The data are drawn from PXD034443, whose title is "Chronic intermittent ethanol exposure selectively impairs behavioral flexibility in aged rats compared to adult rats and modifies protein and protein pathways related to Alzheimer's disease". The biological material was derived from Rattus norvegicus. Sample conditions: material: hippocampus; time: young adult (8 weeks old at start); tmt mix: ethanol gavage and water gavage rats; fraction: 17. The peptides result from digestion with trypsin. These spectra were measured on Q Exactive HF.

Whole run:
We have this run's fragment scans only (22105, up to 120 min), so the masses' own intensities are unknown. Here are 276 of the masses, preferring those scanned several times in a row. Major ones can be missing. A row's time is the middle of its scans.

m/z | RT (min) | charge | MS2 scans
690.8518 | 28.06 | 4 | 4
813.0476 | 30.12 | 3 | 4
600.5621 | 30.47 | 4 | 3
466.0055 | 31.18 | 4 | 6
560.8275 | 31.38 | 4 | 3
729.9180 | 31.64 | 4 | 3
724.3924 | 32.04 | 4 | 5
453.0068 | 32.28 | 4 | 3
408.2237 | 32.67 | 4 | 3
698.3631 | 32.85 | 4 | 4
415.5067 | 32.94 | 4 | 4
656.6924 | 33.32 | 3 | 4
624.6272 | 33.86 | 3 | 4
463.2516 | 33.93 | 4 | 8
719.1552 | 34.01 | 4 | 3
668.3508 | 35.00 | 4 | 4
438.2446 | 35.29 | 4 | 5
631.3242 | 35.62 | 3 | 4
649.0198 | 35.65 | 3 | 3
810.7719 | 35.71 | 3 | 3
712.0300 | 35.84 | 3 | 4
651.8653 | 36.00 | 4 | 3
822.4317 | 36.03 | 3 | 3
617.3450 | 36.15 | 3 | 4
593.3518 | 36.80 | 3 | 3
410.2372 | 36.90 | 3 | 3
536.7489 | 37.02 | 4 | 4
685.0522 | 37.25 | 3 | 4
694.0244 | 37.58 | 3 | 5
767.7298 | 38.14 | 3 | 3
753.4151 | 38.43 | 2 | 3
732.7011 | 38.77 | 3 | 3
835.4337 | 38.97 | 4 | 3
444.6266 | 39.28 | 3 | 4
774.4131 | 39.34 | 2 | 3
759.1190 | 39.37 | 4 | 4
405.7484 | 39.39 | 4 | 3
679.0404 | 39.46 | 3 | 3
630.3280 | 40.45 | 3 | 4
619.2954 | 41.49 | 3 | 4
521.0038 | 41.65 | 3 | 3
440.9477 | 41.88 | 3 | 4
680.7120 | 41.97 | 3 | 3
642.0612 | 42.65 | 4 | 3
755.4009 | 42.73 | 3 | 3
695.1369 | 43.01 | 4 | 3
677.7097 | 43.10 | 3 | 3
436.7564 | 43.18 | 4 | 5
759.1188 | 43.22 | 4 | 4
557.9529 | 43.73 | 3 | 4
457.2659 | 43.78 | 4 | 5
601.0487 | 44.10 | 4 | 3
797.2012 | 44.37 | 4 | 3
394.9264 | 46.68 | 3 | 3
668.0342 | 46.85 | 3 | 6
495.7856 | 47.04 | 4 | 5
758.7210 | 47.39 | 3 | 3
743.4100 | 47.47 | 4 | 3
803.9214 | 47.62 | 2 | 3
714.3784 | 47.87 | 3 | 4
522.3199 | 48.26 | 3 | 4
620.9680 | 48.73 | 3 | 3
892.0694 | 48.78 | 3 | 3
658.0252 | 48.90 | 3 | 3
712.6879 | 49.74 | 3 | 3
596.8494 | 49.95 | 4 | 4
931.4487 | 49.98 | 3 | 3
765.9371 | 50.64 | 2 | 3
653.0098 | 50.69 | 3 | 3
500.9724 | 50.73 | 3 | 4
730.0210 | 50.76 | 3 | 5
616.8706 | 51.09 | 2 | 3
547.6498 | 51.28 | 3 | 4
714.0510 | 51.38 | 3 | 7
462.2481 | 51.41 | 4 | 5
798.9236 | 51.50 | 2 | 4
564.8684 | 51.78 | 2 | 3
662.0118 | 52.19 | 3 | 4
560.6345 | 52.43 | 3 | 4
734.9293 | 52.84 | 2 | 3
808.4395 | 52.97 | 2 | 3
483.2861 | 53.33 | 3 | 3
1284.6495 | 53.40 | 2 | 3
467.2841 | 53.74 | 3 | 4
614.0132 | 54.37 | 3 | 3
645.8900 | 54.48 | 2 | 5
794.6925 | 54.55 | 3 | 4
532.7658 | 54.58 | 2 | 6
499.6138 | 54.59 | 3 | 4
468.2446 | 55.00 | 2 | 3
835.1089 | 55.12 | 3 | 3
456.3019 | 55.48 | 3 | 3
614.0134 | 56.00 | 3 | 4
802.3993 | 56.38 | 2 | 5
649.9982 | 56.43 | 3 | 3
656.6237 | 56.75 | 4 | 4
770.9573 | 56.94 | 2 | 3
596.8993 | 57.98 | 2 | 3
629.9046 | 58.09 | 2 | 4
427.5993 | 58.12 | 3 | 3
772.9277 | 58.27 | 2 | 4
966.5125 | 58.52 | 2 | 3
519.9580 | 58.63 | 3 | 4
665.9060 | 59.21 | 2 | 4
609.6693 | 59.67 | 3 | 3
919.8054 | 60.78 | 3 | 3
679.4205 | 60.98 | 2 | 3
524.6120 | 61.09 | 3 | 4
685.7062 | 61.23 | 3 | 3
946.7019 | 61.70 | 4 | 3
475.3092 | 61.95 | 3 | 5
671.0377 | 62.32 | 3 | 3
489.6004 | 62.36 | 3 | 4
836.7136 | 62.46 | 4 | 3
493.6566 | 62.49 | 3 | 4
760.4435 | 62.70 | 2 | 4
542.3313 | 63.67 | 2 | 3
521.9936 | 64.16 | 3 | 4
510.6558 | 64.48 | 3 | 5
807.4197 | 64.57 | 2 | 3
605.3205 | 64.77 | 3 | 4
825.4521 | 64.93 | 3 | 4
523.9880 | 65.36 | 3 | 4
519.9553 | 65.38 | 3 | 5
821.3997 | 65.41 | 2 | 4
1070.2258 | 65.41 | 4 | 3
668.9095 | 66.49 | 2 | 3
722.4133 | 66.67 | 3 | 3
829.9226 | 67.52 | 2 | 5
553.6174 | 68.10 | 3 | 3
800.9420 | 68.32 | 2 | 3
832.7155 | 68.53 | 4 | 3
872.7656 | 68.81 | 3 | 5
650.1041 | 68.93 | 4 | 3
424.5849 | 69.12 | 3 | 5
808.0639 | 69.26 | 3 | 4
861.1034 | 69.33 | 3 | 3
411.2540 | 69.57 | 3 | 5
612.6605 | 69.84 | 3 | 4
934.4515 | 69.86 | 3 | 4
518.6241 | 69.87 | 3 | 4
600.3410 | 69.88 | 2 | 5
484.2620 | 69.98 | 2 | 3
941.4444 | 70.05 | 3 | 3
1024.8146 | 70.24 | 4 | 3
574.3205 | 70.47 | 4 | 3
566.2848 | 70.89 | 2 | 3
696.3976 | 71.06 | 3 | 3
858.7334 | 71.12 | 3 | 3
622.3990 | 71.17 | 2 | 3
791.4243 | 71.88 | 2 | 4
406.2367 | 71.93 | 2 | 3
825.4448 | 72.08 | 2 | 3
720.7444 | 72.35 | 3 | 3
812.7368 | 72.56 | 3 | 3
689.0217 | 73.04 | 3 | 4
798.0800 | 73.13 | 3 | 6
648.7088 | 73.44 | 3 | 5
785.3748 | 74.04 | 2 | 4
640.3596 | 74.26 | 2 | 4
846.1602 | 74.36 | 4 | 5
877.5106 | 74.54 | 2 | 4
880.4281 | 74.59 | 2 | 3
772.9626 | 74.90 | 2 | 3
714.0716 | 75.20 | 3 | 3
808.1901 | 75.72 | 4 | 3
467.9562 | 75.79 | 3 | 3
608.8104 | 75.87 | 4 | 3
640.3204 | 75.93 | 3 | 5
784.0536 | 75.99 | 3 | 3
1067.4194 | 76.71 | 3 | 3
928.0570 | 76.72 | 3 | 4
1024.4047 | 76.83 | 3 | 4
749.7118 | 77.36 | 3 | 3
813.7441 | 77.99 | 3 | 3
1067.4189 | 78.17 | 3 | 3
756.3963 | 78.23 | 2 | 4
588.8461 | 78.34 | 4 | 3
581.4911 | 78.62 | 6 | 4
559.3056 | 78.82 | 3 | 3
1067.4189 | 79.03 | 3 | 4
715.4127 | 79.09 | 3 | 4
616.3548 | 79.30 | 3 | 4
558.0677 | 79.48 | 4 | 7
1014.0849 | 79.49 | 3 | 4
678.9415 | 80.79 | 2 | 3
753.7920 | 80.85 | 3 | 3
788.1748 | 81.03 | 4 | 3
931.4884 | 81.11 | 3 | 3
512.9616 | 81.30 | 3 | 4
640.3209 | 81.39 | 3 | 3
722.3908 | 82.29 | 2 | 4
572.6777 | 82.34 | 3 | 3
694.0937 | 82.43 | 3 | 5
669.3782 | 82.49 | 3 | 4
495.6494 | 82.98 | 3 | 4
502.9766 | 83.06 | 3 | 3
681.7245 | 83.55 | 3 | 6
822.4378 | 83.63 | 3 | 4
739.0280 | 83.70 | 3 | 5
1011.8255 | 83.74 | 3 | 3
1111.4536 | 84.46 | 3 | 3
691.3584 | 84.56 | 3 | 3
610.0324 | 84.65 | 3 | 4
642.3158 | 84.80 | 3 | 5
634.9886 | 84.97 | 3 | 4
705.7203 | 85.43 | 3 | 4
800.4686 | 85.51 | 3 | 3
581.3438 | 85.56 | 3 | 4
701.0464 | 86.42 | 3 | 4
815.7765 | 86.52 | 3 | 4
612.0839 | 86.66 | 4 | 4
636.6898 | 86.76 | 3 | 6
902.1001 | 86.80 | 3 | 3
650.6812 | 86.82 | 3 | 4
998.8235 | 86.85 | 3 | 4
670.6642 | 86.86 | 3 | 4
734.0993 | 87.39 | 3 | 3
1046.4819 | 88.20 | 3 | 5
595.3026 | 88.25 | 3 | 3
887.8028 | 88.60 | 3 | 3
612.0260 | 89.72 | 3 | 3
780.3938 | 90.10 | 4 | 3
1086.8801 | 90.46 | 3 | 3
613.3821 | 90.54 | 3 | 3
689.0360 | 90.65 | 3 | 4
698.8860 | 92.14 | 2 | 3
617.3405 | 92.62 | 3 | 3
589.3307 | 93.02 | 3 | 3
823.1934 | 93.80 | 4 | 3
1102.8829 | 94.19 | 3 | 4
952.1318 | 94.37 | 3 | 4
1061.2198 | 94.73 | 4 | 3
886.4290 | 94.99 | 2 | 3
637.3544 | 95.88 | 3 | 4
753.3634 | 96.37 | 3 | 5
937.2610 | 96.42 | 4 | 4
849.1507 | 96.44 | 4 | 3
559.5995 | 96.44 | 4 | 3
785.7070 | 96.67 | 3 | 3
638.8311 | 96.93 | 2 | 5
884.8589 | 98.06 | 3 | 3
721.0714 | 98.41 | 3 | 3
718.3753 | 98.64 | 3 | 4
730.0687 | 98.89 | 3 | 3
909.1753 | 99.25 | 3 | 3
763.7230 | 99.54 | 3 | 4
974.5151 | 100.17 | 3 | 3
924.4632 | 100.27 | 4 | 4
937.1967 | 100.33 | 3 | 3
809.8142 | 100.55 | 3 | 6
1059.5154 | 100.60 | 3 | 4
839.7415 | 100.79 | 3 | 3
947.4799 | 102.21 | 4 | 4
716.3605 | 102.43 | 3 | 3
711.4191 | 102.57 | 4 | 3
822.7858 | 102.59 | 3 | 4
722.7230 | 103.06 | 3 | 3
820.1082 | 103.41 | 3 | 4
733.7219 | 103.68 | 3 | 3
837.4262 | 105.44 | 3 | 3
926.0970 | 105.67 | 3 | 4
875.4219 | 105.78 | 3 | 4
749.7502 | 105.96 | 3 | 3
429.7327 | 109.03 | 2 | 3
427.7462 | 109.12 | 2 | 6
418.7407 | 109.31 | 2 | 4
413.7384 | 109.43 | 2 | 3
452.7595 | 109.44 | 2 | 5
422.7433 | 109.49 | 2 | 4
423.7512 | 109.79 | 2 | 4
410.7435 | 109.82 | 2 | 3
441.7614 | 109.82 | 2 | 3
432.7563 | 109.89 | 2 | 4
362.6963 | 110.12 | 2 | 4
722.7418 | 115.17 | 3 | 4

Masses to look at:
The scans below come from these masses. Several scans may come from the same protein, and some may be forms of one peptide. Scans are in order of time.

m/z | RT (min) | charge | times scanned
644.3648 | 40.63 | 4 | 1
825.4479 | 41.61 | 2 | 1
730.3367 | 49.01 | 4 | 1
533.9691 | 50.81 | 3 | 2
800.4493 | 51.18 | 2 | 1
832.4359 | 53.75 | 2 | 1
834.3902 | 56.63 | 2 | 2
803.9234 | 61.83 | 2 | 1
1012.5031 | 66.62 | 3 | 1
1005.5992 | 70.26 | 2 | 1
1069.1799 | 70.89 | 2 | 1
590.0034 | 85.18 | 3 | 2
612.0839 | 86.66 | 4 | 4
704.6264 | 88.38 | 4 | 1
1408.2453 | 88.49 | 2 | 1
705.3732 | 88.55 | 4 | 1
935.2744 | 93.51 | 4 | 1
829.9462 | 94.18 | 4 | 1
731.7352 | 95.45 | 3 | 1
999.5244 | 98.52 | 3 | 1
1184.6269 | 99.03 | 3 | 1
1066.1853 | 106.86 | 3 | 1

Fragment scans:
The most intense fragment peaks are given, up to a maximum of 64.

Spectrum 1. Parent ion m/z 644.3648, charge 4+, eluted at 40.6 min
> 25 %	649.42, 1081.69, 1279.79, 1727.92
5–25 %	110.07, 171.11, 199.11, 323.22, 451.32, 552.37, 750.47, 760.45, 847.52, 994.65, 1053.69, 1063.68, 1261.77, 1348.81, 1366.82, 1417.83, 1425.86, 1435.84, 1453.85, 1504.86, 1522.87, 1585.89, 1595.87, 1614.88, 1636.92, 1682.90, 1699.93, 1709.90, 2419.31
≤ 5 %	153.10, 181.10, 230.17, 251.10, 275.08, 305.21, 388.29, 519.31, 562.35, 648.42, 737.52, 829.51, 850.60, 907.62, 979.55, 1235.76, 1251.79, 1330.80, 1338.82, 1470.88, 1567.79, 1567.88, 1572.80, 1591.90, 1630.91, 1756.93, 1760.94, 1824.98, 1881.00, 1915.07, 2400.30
Best hit: (+304.21)-K(+304.21)LGSSPTSSC(+57.02)NPTPTK(+304.21)
Probability correct: 0.99
Protein: Sperm antigen with calponin homology and coiled-coil domains 1 (Specc1, A0A0G2K5D7)
Annotation: y3 = 649.42; b5 = 1081.69; b11 = 1727.92; b7 = 1279.79; b9-H2O = 1435.84; y1 = 451.32; b8 = 1366.82; y2 = 552.37; b9 = 1453.85; b8-H2O = 1348.81; int. LG = 171.11; b7-H2O = 1261.77; b10-H2O = 1595.87; b5-H2O = 1063.68; b4 = 994.65; y5 = 847.52; int. PT = 199.11; a11 = 1699.93; a5 = 1053.69; b11-H2O = 1709.90; y4 = 750.47; a9 = 1425.86; b1 = 737.52; a8 = 1338.82; whole tag = 305.21; a7 = 1251.79; b2 = 850.60; int. C(+57.02)N = 275.08; int. PT-H2O = 181.10; y5-H2O = 829.51; b3 = 907.62; b12 = 1824.98

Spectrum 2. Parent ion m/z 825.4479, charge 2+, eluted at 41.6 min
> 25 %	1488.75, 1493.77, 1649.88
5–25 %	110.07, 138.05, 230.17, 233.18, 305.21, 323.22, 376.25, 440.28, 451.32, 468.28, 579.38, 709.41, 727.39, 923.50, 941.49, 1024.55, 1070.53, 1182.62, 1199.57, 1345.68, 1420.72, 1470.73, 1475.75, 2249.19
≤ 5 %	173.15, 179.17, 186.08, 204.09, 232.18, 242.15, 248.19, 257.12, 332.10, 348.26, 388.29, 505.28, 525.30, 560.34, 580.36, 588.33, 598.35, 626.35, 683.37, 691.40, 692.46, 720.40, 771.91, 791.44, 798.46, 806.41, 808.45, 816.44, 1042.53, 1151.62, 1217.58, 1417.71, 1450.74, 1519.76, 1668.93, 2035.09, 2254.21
Best hit: (+304.21)-YGTTVDEEK(+304.21)
Probability correct: 0.99
Protein: Teneurin transmembrane protein 4 (Tenm4, A0ABK0LJN5)
Annotation: precursor = 1649.88; b6 = 941.49; y1 = 451.32; whole tag = 305.21; y3 = 709.41; y8 = 1182.62; b1 = 468.28; b8 = 1199.57; b4 = 727.39; b7 = 1070.53; a1 = 440.28; y5 = 923.50; y6 = 1024.55; b3 = 626.35; y2 = 580.36; b2 = 525.30; precursor-H2O^2 = 816.44; y3-H2O = 691.40; b5-H2O = 808.45; a3 = 598.35; a7 = 1042.53

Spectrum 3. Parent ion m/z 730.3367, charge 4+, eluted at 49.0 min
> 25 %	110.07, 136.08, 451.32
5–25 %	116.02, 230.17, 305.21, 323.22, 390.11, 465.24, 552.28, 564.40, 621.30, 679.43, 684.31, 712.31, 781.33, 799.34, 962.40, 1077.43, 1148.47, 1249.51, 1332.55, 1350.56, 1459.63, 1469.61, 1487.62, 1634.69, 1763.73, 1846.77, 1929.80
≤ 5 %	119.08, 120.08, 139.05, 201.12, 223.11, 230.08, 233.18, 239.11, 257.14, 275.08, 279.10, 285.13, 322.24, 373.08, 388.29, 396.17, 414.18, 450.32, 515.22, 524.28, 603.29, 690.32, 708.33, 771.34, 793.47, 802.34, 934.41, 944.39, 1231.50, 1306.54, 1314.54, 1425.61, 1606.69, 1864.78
Best hit: (+304.21)-C(+57.02)SC(+57.02)SYDATTHFETTC(+57.02)NDIK(+304.21)
Probability correct: 0.99
Protein: Rab GDP dissociation inhibitor alpha (Gdi1, P50398)
Annotation: y1 = 451.32; imm H = 110.07; imm Y = 136.08; y2 = 564.40; b6 = 1077.43; b4 = 799.34; b9-H2O = 1332.55; b12 = 1763.73; b1 = 465.24; b9 = 1350.56; b7 = 1148.47; b3 = 712.31; b4-H2O = 781.33; b13-H2O = 1846.77; b2 = 552.28; b8 = 1249.51; b10 = 1487.62; b11 = 1634.69; y3 = 679.43; whole tag = 305.21; a10 = 1459.63; b10-H2O = 1469.61; int. C(+57.02)ND = 390.11; b5 = 962.40; a3 = 684.31; int. HF = 285.13; y4 = 793.47; a11 = 1606.69; a4 = 771.34; int. TH = 239.11; b13 = 1864.78; int. C(+57.02)N = 275.08; int. YD = 279.10; int. HFE-H2O = 396.17; int. ND = 230.08; b8-H2O = 1231.50; int. HF-CO = 257.14; a5 = 934.41; a2 = 524.28; b5-H2O = 944.39; imm F = 120.08; int. THFE = 515.22; int. HFE = 414.18

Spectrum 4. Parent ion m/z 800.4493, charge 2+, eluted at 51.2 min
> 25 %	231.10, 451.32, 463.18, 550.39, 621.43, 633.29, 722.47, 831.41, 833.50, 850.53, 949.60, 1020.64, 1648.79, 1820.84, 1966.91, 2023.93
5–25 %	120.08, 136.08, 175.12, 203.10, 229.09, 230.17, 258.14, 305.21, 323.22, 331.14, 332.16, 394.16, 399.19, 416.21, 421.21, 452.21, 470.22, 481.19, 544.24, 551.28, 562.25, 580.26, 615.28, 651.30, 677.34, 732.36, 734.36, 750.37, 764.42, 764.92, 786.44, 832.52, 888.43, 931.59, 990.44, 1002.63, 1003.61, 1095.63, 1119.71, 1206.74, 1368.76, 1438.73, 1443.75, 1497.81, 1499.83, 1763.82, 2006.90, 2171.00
Best hit: TEYSVAVQTAVK(+304.21)
Probability correct: 0.99
Protein: Phytanoyl-CoA hydroxylase-interacting protein (Phyhip, Q568Z9)
Annotation: y5 = 850.53; y4 = 722.47; y1 = 451.32; y7 = 1020.64; y2 = 550.39; y6 = 949.60; y3 = 621.43; y5-NH3 = 833.50; b2 = 231.10; b6-H2O = 633.29; b4-H2O = 463.18; y5-H2O = 832.52; b5-H2O = 562.25; b6 = 651.30; b3 = 394.16; b4 = 481.19; b7-H2O = 732.36; imm Y = 136.08; y8 = 1119.71; y6-H2O = 931.59; b7 = 750.37; a2 = 203.10; int. YSVA = 421.21; y9 = 1206.74; y7-H2O = 1002.63; int. SVA = 258.14; whole tag = 305.21; y7-NH3 = 1003.61; b5 = 580.26

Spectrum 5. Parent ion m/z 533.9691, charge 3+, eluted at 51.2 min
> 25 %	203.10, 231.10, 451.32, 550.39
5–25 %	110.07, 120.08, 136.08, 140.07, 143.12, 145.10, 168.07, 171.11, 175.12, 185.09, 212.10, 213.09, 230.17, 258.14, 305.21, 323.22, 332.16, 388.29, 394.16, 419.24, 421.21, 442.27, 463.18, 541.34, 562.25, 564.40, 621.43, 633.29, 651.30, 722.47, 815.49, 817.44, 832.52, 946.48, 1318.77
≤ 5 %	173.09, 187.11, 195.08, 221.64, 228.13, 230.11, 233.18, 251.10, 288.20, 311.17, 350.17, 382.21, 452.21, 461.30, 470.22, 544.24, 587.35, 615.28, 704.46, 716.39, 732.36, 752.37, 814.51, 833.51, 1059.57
Same neutral mass as scan 4, in a different charge state and at about the same time. The peaks in common include that scan's b2, b3, b6, y1, y2, y3 and y4.
Best hit: TEYSVAVQTAVK(+304.21)
Probability correct: 0.99
Protein: Phytanoyl-CoA hydroxylase-interacting protein (Phyhip, Q568Z9)
Annotation: y1 = 451.32; y2 = 550.39; a2 = 203.10; b2 = 231.10; y3 = 621.43; y4 = 722.47; imm Y = 136.08; whole tag = 305.21; b6-H2O = 633.29; b6 = 651.30; int. QT-H2O = 212.10; int. VA-CO = 143.12; int. YSV-H2O = 332.16; int. SVA = 258.14; b4-H2O = 463.18; y5-H2O = 832.52; b5-H2O = 562.25; int. VA = 171.11; int. YSVA = 421.21; int. TA-CO = 145.10; b3 = 394.16; b2-H2O = 213.09; int. SV = 187.11; int. TA = 173.09; y5-NH3 = 833.51; int. YS = 251.10; int. QT = 230.11; b7-H2O = 732.36; int. VQ = 228.13; int. YSV = 350.17; y4-H2O = 704.46

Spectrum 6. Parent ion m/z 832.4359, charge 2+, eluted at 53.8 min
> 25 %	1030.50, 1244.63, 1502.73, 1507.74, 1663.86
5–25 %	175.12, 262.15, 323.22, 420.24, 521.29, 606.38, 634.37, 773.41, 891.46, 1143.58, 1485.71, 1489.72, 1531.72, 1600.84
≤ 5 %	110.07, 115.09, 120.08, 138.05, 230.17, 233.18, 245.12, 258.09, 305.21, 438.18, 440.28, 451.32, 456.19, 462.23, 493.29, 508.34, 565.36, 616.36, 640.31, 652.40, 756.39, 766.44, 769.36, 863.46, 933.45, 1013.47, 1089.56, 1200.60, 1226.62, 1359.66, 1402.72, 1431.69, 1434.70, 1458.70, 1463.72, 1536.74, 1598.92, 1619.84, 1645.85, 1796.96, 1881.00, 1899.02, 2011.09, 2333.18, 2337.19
Best hit: (+304.21)-DTIPC(+57.02)PTIAESR
Probability correct: 0.99
Protein: R-spondin-2 (Rspo2, I7GAZ6)
Annotation: precursor = 1663.86; y9 = 1030.50; y11 = 1244.63; b3 = 634.37; b2 = 521.29; b1 = 420.24; y2 = 262.15; b5 = 891.46; a3 = 606.38; y7 = 773.41; y10 = 1143.58; y1 = 175.12; y9-NH3 = 1013.47; whole tag = 305.21; y7-NH3 = 756.39; y8 = 933.45; b3-H2O = 616.36; int. PC(+57.02)PT = 456.19; a5 = 863.46; int. PC(+57.02)PTIA = 640.31; b7 = 1089.56; y4 = 462.23; a2 = 493.29; y11-H2O = 1226.62; y2-NH3 = 245.12; b10 = 1402.72

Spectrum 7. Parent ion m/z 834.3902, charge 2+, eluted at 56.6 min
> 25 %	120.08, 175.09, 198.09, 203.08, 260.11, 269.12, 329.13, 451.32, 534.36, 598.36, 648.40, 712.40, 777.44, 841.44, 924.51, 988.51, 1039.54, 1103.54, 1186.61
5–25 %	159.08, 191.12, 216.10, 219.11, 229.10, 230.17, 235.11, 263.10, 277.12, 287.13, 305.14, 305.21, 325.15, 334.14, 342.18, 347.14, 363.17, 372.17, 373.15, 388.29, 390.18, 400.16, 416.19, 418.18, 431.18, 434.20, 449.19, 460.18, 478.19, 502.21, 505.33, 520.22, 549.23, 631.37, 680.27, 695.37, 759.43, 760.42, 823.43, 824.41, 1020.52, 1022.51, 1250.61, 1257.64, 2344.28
Best hit: MAGSAFDFENM(+15.99)K(+304.21)
Probability correct: 0.99
Protein: Rab GDP dissociation inhibitor alpha (Gdi1, P50398)
Annotation: y1 = 451.32; y3-CH4SO = 648.40; y3 = 712.40; y6-CH4SO = 1039.54; y4-CH4SO = 777.44; y5-CH4SO = 924.51; imm F = 120.08; y4 = 841.44; y2-CH4SO = 534.36; b2 = 203.08; y7-CH4SO = 1186.61; y6 = 1103.54; y5 = 988.51; y2 = 598.36; int. AGS-H2O = 198.09; a2 = 175.09; b3 = 260.11; b4-H2O = 329.13; int. FD = 263.10; whole tag = 305.21; int. AGSA = 287.13; int. AFD = 334.14; y7 = 1250.61; b5-H2O = 400.16; int. AGS = 216.10; b4 = 347.14; int. FD-CO = 235.11; b5 = 418.18; y4-H2O = 823.43; y8-CH4SO = 1257.64; b7 = 680.27; int. AF = 219.11; int. AF-CO = 191.12; a5 = 390.18; int. FE = 277.12; int. GSAF = 363.17; int. SA = 159.08; y4-NH3 = 824.41; y3-NH3 = 695.37

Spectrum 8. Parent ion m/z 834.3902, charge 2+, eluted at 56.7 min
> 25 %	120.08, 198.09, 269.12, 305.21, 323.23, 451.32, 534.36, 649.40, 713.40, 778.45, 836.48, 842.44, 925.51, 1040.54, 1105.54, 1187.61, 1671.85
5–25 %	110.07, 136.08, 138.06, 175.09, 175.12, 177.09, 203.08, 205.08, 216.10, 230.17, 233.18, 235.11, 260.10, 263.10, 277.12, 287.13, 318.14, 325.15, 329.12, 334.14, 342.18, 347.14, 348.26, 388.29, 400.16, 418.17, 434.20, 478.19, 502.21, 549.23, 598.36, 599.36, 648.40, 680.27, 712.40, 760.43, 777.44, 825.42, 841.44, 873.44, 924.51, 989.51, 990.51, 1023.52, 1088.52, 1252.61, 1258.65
Same precursor as scan 7 and at about the same time. The peaks in common include that scan's b3, b4, b5, b7, y1, y2, y3 and y4.
Best hit: MAGSAFDFENM(+15.99)K(+304.21)
Probability correct: 0.99
Protein: Rab GDP dissociation inhibitor alpha (Gdi1, P50398)
Annotation: y1 = 451.32; imm F = 120.08; y2-CH4SO = 534.36; whole tag = 305.21; int. AGS-H2O = 198.09; y3-CH4SO = 648.40; b4-H2O = 329.12; b3 = 260.10; b2 = 203.08; a2 = 175.09; y4-CH4SO = 777.44; int. AFD = 334.14; int. AGS = 216.10; y3 = 712.40; int. AGSA = 287.13; b4 = 347.14; y5-CH4SO = 924.51; b5-H2O = 400.16; y2 = 598.36; b5 = 418.17; y4 = 841.44; b7 = 680.27

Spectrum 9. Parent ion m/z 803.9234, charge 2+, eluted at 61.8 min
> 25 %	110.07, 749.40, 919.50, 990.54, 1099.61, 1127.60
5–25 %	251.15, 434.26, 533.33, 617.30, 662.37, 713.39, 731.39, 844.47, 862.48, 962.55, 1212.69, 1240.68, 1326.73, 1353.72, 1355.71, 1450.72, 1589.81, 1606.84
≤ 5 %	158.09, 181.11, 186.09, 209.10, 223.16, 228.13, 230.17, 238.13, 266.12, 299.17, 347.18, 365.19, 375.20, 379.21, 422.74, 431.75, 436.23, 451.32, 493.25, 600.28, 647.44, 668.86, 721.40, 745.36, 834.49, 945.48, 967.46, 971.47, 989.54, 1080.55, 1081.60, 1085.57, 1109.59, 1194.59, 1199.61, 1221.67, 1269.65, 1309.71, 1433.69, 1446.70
Best hit: (+304.21)-EVESIGAHLNAY
Probability correct: 0.99
Protein: Cytochrome b-c1 complex subunit 1, mitochondrial (Uqcrc1, Q68FY0)
Annotation: b7 = 990.54; imm H = 110.07; b8 = 1127.60; b6 = 919.50; a8 = 1099.61; b4 = 749.40; b9 = 1240.68; b3 = 662.37; b5 = 862.48; a7 = 962.55; b11^2 = 713.39; b4-H2O = 731.39; b1 = 434.26; precursor = 1606.84; int. HL = 251.15; y5 = 617.30; b2 = 533.33; b5-H2O = 844.47; a9 = 1212.69; int. HLN = 365.19; a5 = 834.49; int. HL-CO = 223.16; int. GAH = 266.12; int. LN = 228.13; b8-H2O = 1109.59; y7 = 745.36; int. AH-CO = 181.11; int. AHLN = 436.23; int. IGAH = 379.21; b10-H2O^2 = 668.86; y5-NH3 = 600.28; y9 = 945.48; int. LNA = 299.17; int. NA = 186.09; a4 = 721.40; int. AH = 209.10; int. NA-CO = 158.09

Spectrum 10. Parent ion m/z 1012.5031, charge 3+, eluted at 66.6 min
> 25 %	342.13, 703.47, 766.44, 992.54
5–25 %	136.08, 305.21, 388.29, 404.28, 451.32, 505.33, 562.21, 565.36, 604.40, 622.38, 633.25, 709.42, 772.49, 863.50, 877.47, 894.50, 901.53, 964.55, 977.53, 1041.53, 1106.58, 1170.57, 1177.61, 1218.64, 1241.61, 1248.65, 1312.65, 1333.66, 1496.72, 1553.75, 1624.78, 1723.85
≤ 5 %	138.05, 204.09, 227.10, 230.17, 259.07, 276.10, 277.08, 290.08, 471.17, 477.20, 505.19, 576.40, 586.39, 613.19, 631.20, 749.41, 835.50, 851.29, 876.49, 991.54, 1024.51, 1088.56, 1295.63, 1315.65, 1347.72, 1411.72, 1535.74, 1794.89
Best hit: (+304.21)-VTVVC(+57.02)EPEDYGAVAAEM(+15.99)QGSGNK(+304.21)
Probability correct: 0.99
Protein: Bifunctional purine biosynthesis protein ATIC (Atic, O35567)
Annotation: b6 = 992.54; b4 = 703.47; y5 = 766.44; int. PED = 342.13; b5 = 863.50; b3 = 604.40; b9 = 1333.66; y3 = 622.38; b11 = 1553.75; y1 = 451.32; b12 = 1624.78; y4 = 709.42; y10 = 1312.65; y6 = 894.50; y10-CH4SO = 1248.65; y9 = 1241.61; y7 = 1041.53; int. PEDYG = 562.21; b1 = 404.28; b10 = 1496.72; b8 = 1218.64; y6-NH3 = 877.47; y9-CH4SO = 1177.61; y8 = 1170.57; y2 = 565.36; imm Y = 136.08; y7-CH4SO = 977.53; y8-CH4SO = 1106.58; b13 = 1723.85; b2 = 505.33; int. PEDYGA = 633.25; whole tag = 305.21; a6 = 964.55; int. EP = 227.10; int. M(+15.99)Q = 276.10; b11-H2O = 1535.74; int. PEDY = 505.19; y6-H2O = 876.49; y10-NH3 = 1295.63; y11 = 1411.72; b9-H2O = 1315.65; b3-H2O = 586.39; b14 = 1794.89; int. C(+57.02)E = 290.08; int. EPED = 471.17; int. EM(+15.99)-H2O = 259.07; a5 = 835.50; y5-NH3 = 749.41; y11-CH4SO = 1347.72; y7-NH3 = 1024.51; int. EM(+15.99) = 277.08; a3 = 576.40

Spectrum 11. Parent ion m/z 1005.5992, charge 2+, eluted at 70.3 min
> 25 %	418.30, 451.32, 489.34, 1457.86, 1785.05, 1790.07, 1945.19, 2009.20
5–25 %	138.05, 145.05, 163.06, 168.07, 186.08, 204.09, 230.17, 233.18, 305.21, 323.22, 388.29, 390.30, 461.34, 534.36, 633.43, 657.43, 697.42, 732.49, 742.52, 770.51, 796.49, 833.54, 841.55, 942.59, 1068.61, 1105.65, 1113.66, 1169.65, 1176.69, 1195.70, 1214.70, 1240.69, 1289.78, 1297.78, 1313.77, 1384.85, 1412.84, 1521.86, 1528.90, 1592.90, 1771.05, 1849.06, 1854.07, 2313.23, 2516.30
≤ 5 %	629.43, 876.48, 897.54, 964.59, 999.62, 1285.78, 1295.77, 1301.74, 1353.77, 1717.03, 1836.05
Best hit: (+304.21)-LAPALATGNTVVM(+15.99)K(+304.21)
Probability correct: 0.99
Protein: Aldehyde dehydrogenase X, mitochondrial (Aldh1b1, Q66HF8)
Annotation: b2 = 489.34; b1 = 418.30; y12-CH4SO = 1457.86; y1 = 451.32; b5 = 770.51; b6 = 841.55; y2-CH4SO = 534.36; b4 = 657.43; y12 = 1521.86; y3-CH4SO = 633.43; whole tag = 305.21; y3 = 697.42; a1 = 390.30; b12 = 1412.84; y8-CH4SO = 1105.65; y9-CH4SO = 1176.69; b11 = 1313.77; y13-CH4SO = 1528.90; y9 = 1240.69; b7 = 942.59; y8 = 1169.65; b10 = 1214.70; y7 = 1068.61; y13 = 1592.90; b9 = 1113.66; y4-CH4SO = 732.49; a12 = 1384.85; a2 = 461.34; y10-CH4SO = 1289.78; y5-CH4SO = 833.54; a5 = 742.52; y4 = 796.49; y5 = 897.54; b8 = 999.62; y10 = 1353.77; b11-H2O = 1295.77; a11 = 1285.78; a4 = 629.43

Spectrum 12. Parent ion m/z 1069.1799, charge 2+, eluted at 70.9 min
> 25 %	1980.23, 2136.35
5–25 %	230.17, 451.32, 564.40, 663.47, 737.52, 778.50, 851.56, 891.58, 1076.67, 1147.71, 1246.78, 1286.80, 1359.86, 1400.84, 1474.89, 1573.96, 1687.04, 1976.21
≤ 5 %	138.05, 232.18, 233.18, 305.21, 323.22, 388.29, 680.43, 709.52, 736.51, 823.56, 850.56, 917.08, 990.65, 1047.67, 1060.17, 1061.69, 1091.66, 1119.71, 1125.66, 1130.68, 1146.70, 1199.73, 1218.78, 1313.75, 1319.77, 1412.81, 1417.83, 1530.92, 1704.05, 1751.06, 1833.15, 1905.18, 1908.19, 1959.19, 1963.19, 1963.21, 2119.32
Best hit: (+304.21)-K(+304.21)NPQAVLDVLK(+304.21)
Probability correct: 0.99
Protein: Serine/threonine-protein kinase PAK 2 (Pak2, Q64303) (or a close relative)
Annotation: b8 = 1474.89; b2 = 851.56; y9 = 1286.80; y1 = 451.32; b1 = 737.52; b9 = 1573.96; b6 = 1246.78; y3 = 663.47; y2 = 564.40; b10 = 1687.04; b5 = 1147.71; y5 = 891.58; y10 = 1400.84; b4 = 1076.67; y4 = 778.50; b7 = 1359.86; y7 = 1061.69; whole tag = 305.21; y6 = 990.65; precursor-H2O^2 = 1060.17; b5-NH3 = 1130.68; a1 = 709.52; a2 = 823.56; a5 = 1119.71; a6 = 1218.78; b7^2 = 680.43

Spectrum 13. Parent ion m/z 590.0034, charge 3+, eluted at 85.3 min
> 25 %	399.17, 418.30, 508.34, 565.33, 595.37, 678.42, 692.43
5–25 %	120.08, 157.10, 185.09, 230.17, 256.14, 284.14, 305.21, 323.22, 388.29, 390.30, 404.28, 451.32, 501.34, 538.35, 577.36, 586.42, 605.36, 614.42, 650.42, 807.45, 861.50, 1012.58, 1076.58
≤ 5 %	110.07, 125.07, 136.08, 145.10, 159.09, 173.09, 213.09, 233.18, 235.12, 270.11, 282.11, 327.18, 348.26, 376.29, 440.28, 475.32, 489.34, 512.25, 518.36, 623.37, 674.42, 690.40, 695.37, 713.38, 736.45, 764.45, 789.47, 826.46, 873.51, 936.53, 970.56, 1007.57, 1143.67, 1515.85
Best hit: (+304.21)-IM(+15.99)LPWDPSGK(+304.21)
Probability correct: 0.99
Protein: Small ribosomal subunit protein uS3 (Rps3, P62909)
Annotation: y4 = 692.43; b2 = 565.33; b3 = 678.42; y3 = 595.37; y2 = 508.34; b1 = 418.30; int. PWD = 399.17; b2-CH4SO = 501.34; a3 = 650.42; b3-CH4SO = 614.42; y1 = 451.32; int. PW-CO = 256.14; whole tag = 305.21; y5 = 807.45; b6-CH4SO = 1012.58; a1 = 390.30; int. PS = 185.09; int. PW = 284.14; b6 = 1076.58; int. PS-CO = 157.10; y3-H2O = 577.36; imm W = 159.09; y4-H2O = 674.42; int. LPWD = 512.25; int. DP = 213.09

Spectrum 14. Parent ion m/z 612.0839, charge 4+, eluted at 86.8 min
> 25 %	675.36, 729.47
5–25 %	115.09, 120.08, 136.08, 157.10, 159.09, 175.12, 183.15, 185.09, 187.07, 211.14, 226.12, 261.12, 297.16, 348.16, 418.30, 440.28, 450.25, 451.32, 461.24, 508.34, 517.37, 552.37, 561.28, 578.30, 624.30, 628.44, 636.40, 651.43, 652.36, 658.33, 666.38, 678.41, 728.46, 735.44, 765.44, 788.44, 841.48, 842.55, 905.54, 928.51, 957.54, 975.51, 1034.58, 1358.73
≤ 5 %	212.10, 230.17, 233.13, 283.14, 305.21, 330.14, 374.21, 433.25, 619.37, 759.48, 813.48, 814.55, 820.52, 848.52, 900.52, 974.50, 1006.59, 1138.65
Best hit: (+304.21)-SPYLYPLYGLGELPQGFAR
Probability correct: 0.99
Protein: Rab GDP dissociation inhibitor alpha (Gdi1, P50398) (or a close relative)
Annotation: y6 = 675.36; imm Y = 136.08; y4 = 450.25; y5 = 578.30; b4 = 765.44; b5 = 928.51; y6-NH3 = 658.33; b3 = 652.36; y1 = 175.12; y5-NH3 = 561.28; imm F = 120.08; b9 = 1358.73; y7 = 788.44; whole tag = 305.21; int. PYL = 374.21; y9 = 974.50; a5 = 900.52; int. PQG = 283.14; b7 = 1138.65

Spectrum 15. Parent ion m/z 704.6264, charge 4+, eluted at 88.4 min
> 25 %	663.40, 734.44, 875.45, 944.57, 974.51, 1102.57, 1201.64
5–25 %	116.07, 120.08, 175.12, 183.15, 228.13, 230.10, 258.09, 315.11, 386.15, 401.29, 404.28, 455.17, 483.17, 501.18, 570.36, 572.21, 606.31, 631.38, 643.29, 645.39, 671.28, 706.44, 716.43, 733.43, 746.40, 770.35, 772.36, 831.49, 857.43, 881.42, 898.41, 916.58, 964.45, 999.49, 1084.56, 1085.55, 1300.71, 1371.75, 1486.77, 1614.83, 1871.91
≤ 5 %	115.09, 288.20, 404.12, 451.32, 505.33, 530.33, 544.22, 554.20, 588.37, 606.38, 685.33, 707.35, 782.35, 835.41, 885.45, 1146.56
Best hit: (+304.21)-VTTGAPIPC(+57.02)GADAVVQVEDTELIR
Probability correct: 0.99
Protein: Gephyrin (Gphn, Q03555)
Annotation: b5 = 734.44; y7 = 875.45; b4 = 663.40; b7 = 944.57; y8 = 974.51; y9 = 1102.57; int. PC(+57.02)GAD = 501.18; b6 = 831.49; y5 = 631.38; y6 = 746.40; int. PC(+57.02)GADA = 572.21; b4-H2O = 645.39; y9-NH3 = 1085.55; y1 = 175.12; a5 = 706.44; y9-H2O = 1084.56; int. PC(+57.02)GA = 386.15; y11 = 1300.71; b1 = 404.28; int. PC(+57.02) = 258.09; y17 = 1871.91; y12 = 1371.75; b14 = 1614.83; a7 = 916.58; int. VQ = 228.13; b5-H2O = 716.43; int. PC(+57.02)G = 315.11; y13 = 1486.77; y3 = 401.29; int. PC(+57.02)-CO = 230.10; y7-H2O = 857.43; b2 = 505.33; b3 = 606.38; b3-H2O = 588.37; y4 = 530.33; y2 = 288.20; int. C(+57.02)GAD = 404.12

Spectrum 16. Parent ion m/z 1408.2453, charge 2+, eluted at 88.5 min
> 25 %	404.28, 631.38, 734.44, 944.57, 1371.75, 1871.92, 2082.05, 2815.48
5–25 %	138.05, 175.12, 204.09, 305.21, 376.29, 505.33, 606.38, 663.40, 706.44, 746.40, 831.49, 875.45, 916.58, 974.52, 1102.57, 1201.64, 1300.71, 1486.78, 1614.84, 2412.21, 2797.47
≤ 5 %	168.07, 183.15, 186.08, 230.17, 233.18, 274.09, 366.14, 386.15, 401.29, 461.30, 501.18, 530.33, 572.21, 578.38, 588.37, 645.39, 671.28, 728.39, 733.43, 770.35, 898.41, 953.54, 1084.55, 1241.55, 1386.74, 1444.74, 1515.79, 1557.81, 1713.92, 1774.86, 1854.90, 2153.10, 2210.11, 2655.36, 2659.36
The same neutral mass as scan 15, at another charge and at about the same time. Recurring here: scan 15's y6, y7, y8, y9, y11, y12, y13 and y17.
Best hit: (+304.21)-VTTGAPIPC(+57.02)GADAVVQVEDTELIR
Probability correct: 0.99
Protein: Gephyrin (Gphn, Q03555)
Annotation: precursor = 2815.48; b5 = 734.44; y17 = 1871.92; b7 = 944.57; y12 = 1371.75; b1 = 404.28; y5 = 631.38; y19 = 2082.05; b4 = 663.40; a5 = 706.44; a7 = 916.58; b2 = 505.33; b14 = 1614.84; b3 = 606.38; b6 = 831.49; a1 = 376.29; y9 = 1102.57; y1 = 175.12; y6 = 746.40; y8 = 974.52; whole tag = 305.21; y13 = 1486.78; y7 = 875.45; y11 = 1300.71; y23 = 2412.21; b12 = 1444.74; y21 = 2210.11; y17-NH3 = 1854.90; y3 = 401.29; y9-H2O = 1084.55; y14 = 1557.81; b3-H2O = 588.37; int. PC(+57.02)GAD = 501.18; y20 = 2153.10; y16 = 1774.86; int. PC(+57.02)GADA = 572.21; b15 = 1713.92; b13 = 1515.79; int. PC(+57.02)GA = 386.15; b4-H2O = 645.39; y4 = 530.33; a3 = 578.38; y6-H2O = 728.39

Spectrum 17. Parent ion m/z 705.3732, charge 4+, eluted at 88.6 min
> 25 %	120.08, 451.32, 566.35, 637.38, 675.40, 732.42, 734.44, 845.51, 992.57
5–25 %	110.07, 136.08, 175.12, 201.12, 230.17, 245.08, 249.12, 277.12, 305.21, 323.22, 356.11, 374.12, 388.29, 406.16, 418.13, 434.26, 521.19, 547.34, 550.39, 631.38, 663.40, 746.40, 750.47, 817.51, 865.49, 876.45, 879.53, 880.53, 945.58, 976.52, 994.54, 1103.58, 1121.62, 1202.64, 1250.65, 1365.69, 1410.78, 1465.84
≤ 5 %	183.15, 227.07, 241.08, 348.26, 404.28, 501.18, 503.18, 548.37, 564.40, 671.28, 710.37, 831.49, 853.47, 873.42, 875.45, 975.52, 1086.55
Best hit: (+304.21)-VTTGAPIPC(+57.02)GADAVVQ(+0.98)VEDTELIR isolated at M+2
Probability correct: 0.80
Protein: Gephyrin (Gphn, Q03555), if the peptide is right
Annotation: b5 = 734.44; b4 = 663.40; y7 iso1 = 876.45; whole tag = 305.21; y5 = 631.38; y1 = 175.12; y6 = 746.40; b6 = 831.49; b1 = 404.28; y7 = 875.45

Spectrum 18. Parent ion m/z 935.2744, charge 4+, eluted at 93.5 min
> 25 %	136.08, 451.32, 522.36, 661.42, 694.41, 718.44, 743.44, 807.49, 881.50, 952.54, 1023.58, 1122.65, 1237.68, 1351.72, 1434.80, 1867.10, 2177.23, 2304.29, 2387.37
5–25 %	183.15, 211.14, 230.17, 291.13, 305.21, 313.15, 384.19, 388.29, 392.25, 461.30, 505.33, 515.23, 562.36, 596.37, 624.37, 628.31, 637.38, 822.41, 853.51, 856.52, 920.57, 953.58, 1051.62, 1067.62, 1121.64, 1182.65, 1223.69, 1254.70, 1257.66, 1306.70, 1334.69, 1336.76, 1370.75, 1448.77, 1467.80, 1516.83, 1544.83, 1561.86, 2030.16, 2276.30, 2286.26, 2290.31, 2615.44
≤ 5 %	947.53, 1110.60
Best hit: (+304.21)-SLGVGYAAVDNPIFYK(+304.21)PNTAMLLGDAK(+304.21)
Probability correct: 0.99
Protein: proton-translocating NAD(P)(+) transhydrogenase (Nnt, A0A8I6A0P0)
Annotation: y4 = 694.41; b7 = 952.54; b8 = 1023.58; b5 = 718.44; b6 = 881.50; imm Y = 136.08; y11 = 1434.80; b16 = 2304.29; b11 = 1351.72; y5 = 807.49; y2 = 522.36; y14 = 2177.23; b4 = 661.42; y1 = 451.32; y16 = 2387.37; b9 = 1122.65; b10 = 1237.68; int. FYK(+304.21) = 743.44; y12 = 1867.10; int. PIFYK(+304.21) = 953.58; y13 = 2030.16; y3 = 637.38; b16-H2O = 2286.26; y6 = 920.57; whole tag = 305.21; b12 = 1448.77; int. YK(+304.21) = 596.37; b13-NH3 = 1544.83; y7 = 1051.62; int. PI-CO = 183.15; a6 = 853.51; b3 = 562.36; y15 = 2290.31; int. PNTA = 384.19; y9 = 1223.69; b2 = 505.33; a16 = 2276.30; int. PNTAML = 628.31; int. IFYK(+304.21) = 856.52; int. PNTAM = 515.23; int. PI = 211.14; b13 = 1561.86; b1 = 392.25; int. PNT = 313.15; b11-NH3 = 1334.69

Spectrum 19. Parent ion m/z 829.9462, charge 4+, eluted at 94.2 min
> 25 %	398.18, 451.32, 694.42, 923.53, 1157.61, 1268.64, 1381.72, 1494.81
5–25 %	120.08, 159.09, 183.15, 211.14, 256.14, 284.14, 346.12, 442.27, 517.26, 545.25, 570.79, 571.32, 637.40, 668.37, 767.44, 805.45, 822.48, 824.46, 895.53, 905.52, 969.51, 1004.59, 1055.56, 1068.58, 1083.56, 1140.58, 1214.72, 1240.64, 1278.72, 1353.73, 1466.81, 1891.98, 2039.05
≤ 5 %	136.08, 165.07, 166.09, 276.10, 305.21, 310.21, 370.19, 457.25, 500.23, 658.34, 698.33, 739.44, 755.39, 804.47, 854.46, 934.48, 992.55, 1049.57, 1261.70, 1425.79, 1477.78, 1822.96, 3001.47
Best hit: (+304.21)-HEPVGVC(+57.02)GQIIPWNFPLVM(+15.99)QGWK(+304.21)
Probability correct: 0.99
Protein: Aldehyde dehydrogenase X, mitochondrial (Aldh1b1, Q66HF8)
Annotation: b9 = 1268.64; b10 = 1381.72; b11 = 1494.81; y3 = 694.42; y1 = 451.32; int. PWN = 398.18; b6 = 923.53; b2 = 571.32; y8 = 1278.72; y2 = 637.40; y5 = 969.51; b5 = 824.46; a9 = 1240.64; int. PWNF = 545.25; b4 = 767.44; y4 = 822.48; b7 = 1083.56; b15 = 2039.05; b6-H2O = 905.52; y8-CH4SO = 1214.72; imm F = 120.08; a10 = 1353.73; int. PW = 284.14; y4-NH3 = 805.45; int. IP = 211.14; int. IP-CO = 183.15; int. C(+57.02)GQ = 346.12; a6 = 895.53; int. PW-CO = 256.14; b8^2 = 570.79; b1 = 442.27; y6-CH4SO = 1004.59; imm W = 159.09; a11 = 1466.81; b14 = 1891.98; b8 = 1140.58; y6 = 1068.58; a7 = 1055.56; b3 = 668.37; int. PLV = 310.21; int. PLVM(+15.99) = 457.25; int. PWNFPL = 755.39; y4-H2O = 804.47; int. M(+15.99)Q = 276.10; a4 = 739.44; y9 = 1425.79; y12 = 1822.96; whole tag = 305.21; b11-NH3 = 1477.78; y8-NH3 = 1261.70

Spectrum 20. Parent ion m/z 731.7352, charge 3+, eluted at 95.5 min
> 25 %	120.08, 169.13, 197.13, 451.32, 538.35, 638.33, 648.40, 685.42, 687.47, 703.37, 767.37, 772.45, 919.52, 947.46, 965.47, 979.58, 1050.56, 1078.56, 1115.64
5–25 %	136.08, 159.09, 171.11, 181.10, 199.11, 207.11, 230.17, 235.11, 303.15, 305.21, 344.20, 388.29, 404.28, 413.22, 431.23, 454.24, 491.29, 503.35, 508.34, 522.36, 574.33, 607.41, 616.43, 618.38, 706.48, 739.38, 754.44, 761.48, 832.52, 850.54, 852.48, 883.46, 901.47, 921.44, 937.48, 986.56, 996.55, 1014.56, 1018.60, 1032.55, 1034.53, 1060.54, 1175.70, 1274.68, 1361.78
Best hit: (+304.21)-WM(+15.99)EPTIPVFSFSK(+304.21)
Probability correct: 0.99
Protein: Protein O-glucosyltransferase 1 (Poglut1, G3V9D0)
Annotation: b3 = 767.37; y2 = 538.35; b5-H2O = 947.46; b5 = 965.47; b6 = 1078.56; int. PV-CO = 169.13; y4 = 772.45; y5 = 919.52; y1 = 451.32; int. PV = 197.13; y3 = 685.42; y7 = 1115.64; imm F = 120.08; b2 = 638.33; a6 = 1050.56; b3-CH4SO = 703.37; imm W = 159.09; b1 = 491.29; b6-H2O = 1060.54; int. PT-H2O = 181.10; y6 = 1018.60; b6-CH4SO = 1014.56; int. PVF = 344.20; whole tag = 305.21; int. FS-CO = 207.11; int. FS = 235.11; a3 = 739.38; int. PVFS = 431.23; y4-H2O = 754.44; int. PT-CO = 171.11; a5 = 937.48; b2-CH4SO = 574.33; int. PT = 199.11; b8 = 1274.68

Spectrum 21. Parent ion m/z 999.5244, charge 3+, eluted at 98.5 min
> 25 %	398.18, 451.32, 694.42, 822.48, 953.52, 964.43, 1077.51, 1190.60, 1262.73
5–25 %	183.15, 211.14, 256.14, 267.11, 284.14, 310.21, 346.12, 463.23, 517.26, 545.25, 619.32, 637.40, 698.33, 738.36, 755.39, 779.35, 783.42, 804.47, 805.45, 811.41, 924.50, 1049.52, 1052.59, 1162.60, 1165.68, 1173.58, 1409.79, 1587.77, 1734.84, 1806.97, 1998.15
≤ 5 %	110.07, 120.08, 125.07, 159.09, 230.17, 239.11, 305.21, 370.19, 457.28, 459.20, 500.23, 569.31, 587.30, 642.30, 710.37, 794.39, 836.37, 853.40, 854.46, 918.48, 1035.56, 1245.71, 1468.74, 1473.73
Against scan 19, the neutral mass is about 320.20 Da lighter. The peaks in common include that scan's y1, y2, y3 and y4.
Best hit: HEPVGVC(+57.02)GQIIPWNFPLVMQGWK(+304.21)
Probability correct: 0.99
Protein: Aldehyde dehydrogenase X, mitochondrial (Aldh1b1, Q66HF8)
Annotation: b11 = 1190.60; y3 = 694.42; y5 = 953.52; b10 = 1077.51; y8 = 1262.73; y1 = 451.32; int. PWN = 398.18; b9 = 964.43; y4 = 822.48; y2 = 637.40; int. PWNF = 545.25; int. PW = 284.14; int. IP = 211.14; b6 = 619.32; y4-NH3 = 805.45; y6 = 1052.59; b2 = 267.11; int. PLV = 310.21; a11 = 1162.60; b15 = 1734.84; a10 = 1049.52; int. IP-CO = 183.15; int. PW-CO = 256.14; b7 = 779.35; y9 = 1409.79; int. C(+57.02)GQ = 346.12; int. PWNFPL = 755.39; b14 = 1587.77; y4-H2O = 804.47; b11-NH3 = 1173.58; y7 = 1165.68; y12 = 1806.97; b4 = 463.23; y8-NH3 = 1245.71; imm H = 110.07; imm F = 120.08; int. PLVMQ = 569.31; imm W = 159.09; b8 = 836.37; whole tag = 305.21; a2 = 239.11; b13 = 1473.73; int. C(+57.02)GQI = 459.20; int. FPLV = 457.28; b11-NH3^2 = 587.30; int. PWNFP = 642.30; b14^2 = 794.39; y6-NH3 = 1035.56

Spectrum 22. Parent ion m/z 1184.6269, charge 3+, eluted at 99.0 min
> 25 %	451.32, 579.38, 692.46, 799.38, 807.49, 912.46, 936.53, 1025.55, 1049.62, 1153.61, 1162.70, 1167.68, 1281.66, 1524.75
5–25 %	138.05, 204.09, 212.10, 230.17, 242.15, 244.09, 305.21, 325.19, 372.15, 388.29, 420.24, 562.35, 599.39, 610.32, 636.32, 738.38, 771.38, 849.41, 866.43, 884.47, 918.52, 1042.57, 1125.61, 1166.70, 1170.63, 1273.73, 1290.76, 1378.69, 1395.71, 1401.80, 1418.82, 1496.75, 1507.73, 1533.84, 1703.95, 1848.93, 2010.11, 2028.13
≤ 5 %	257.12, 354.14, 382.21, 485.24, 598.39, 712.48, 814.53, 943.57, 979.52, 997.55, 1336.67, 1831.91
Best hit: (+304.21)-DSEYLLQQNEPNLGLDQQLLEDLQK(+304.21)
Probability correct: 0.99
Protein: ATP-dependent DNA/RNA helicase DHX36 (Dhx36, D4A2Z8)
Annotation: b5 = 912.46; b6 = 1025.55; b10 = 1524.75; y1 = 451.32; b4 = 799.38; b7 = 1153.61; y6 = 1049.62; y5 = 936.53; y4 = 807.49; y2 = 579.38; y3 = 692.46; y7 = 1162.70; b8 = 1281.66; y15 = 2028.13; b3 = 636.32; b9 = 1395.71; int. PN = 212.10; y12 = 1703.95; y10 = 1533.84; int. PNLGLD = 610.32; b10-NH3 = 1507.73; b1 = 420.24; a5 = 884.47; int. PNL = 325.19; y8 = 1290.76; a4 = 771.38; y9 = 1418.82; y2-NH3 = 562.35; int. QNE = 372.15; y5-H2O = 918.52; y9-NH3 = 1401.80; whole tag = 305.21; a7 = 1125.61; b13 = 1848.93; y15-H2O = 2010.11; a10 = 1496.75; int. NE = 244.09; b9-NH3 = 1378.69; int. LQ = 242.15; y8-NH3 = 1273.73; a6 = 997.55; int. QQ = 257.12; int. PNLG = 382.21; int. QNE-H2O = 354.14; int. LDQQ = 485.24; b13-NH3 = 1831.91

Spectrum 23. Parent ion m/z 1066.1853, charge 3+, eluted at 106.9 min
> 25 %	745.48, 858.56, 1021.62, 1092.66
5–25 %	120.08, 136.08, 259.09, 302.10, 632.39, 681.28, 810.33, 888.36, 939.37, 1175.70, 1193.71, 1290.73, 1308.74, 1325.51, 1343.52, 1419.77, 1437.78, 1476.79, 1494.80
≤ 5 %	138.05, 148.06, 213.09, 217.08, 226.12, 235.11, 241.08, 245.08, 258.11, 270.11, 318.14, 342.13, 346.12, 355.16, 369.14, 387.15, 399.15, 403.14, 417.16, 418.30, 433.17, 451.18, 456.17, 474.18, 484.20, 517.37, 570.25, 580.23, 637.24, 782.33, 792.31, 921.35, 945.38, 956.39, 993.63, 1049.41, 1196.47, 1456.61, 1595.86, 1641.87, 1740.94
Best hit: (+304.21)-IVDILYATDEGFVIPDEGGPQEEQEE
Probability correct: 0.99
Protein: Microtubule-associated protein RP/EB family member 1 (Mapre1, Q66HR2)
Annotation: b5 = 858.56; b6 = 1021.62; b7 = 1092.66; b4 = 745.48; imm Y = 136.08; y12 = 1343.52; b3 = 632.39; b8 = 1193.71; b11 = 1494.80; b8-H2O = 1175.70; imm F = 120.08; b11-H2O = 1476.79; b9 = 1308.74; b10 = 1437.78; y7 = 888.36; y12-H2O = 1325.51; b10-H2O = 1419.77; int. DEG = 302.10; y2-H2O = 259.09; b9-H2O = 1290.73; b1 = 418.30; y3-H2O = 387.15; int. PQ = 226.12; int. TDEG = 403.14; int. PDEGG = 456.17; int. DE = 245.08; b2 = 517.37; int. TD = 217.08; int. TDE = 346.12; int. PQE = 355.16; y13 = 1456.61; b12 = 1641.87; int. PQEE = 484.20; y1 = 148.06; a6 = 993.63; int. QE = 258.11; int. ATDE = 417.16; int. YATD = 451.18; int. PDEG = 399.15; b13 = 1740.94; int. PDE = 342.13; int. PD = 213.09; int. YA = 235.11; y8 = 945.38

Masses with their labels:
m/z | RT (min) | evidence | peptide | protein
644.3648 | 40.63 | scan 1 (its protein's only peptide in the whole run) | (+304.21)-K(+304.21)LGSSPTSSC(+57.02)NPTPTK(+304.21) | Specc1 (rests on one peptide)
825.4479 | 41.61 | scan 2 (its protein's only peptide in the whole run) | (+304.21)-YGTTVDEEK(+304.21) | Tenm4 (rests on one peptide)
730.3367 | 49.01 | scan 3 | (+304.21)-C(+57.02)SC(+57.02)SYDATTHFETTC(+57.02)NDIK(+304.21) | Gdi1
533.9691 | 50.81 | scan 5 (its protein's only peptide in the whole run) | TEYSVAVQTAVK(+304.21) | Phyhip (rests on one peptide)
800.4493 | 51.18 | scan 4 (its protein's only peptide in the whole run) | TEYSVAVQTAVK(+304.21) | Phyhip (rests on one peptide)
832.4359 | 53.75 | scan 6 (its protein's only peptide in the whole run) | (+304.21)-DTIPC(+57.02)PTIAESR | Rspo2 (rests on one peptide)
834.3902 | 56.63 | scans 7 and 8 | MAGSAFDFENM(+15.99)K(+304.21) | Gdi1
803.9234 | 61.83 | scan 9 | (+304.21)-EVESIGAHLNAY | Uqcrc1
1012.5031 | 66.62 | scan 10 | (+304.21)-VTVVC(+57.02)EPEDYGAVAAEM(+15.99)QGSGNK(+304.21) | Atic
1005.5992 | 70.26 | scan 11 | (+304.21)-LAPALATGNTVVM(+15.99)K(+304.21) | Aldh1b1
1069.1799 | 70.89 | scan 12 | (+304.21)-K(+304.21)NPQAVLDVLK(+304.21) | Pak2 (or a close relative)
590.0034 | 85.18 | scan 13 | (+304.21)-IM(+15.99)LPWDPSGK(+304.21) | Rps3
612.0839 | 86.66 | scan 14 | (+304.21)-SPYLYPLYGLGELPQGFAR | Gdi1 (or a close relative)
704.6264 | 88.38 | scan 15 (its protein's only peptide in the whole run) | (+304.21)-VTTGAPIPC(+57.02)GADAVVQVEDTELIR | Gphn (rests on one peptide)
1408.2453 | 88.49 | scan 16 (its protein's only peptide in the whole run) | (+304.21)-VTTGAPIPC(+57.02)GADAVVQVEDTELIR | Gphn (rests on one peptide)
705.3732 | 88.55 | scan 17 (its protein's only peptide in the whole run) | (+304.21)-VTTGAPIPC(+57.02)GADAVVQ(+0.98)VEDTELIR isolated at M+2 (uncertain) | Gphn, if the peptide is right (rests on one peptide)
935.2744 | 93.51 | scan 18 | (+304.21)-SLGVGYAAVDNPIFYK(+304.21)PNTAMLLGDAK(+304.21) | Nnt
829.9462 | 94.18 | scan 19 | (+304.21)-HEPVGVC(+57.02)GQIIPWNFPLVM(+15.99)QGWK(+304.21) | Aldh1b1
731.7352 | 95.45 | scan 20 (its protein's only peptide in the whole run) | (+304.21)-WM(+15.99)EPTIPVFSFSK(+304.21) | Poglut1 (rests on one peptide)
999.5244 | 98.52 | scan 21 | HEPVGVC(+57.02)GQIIPWNFPLVMQGWK(+304.21) | Aldh1b1
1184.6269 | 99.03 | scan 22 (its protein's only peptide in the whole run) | (+304.21)-DSEYLLQQNEPNLGLDQQLLEDLQK(+304.21) | Dhx36 (rests on one peptide)
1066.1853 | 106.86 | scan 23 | (+304.21)-IVDILYATDEGFVIPDEGGPQEEQEE | Mapre1

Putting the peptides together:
- Scans 3, 7, 8 and 14: 3 peptides of Rab GDP dissociation inhibitor alpha (Gdi1, P50398). These scans cover residues 222-240, 400-418 and 424-435 of its 447 residues. 1 of the peptides could also come from a close relative.
- Scans 11, 19 and 21: 2 peptides of Aldehyde dehydrogenase X, mitochondrial (Aldh1b1, Q66HF8). These scans cover residues 175-211 of its 519 residues.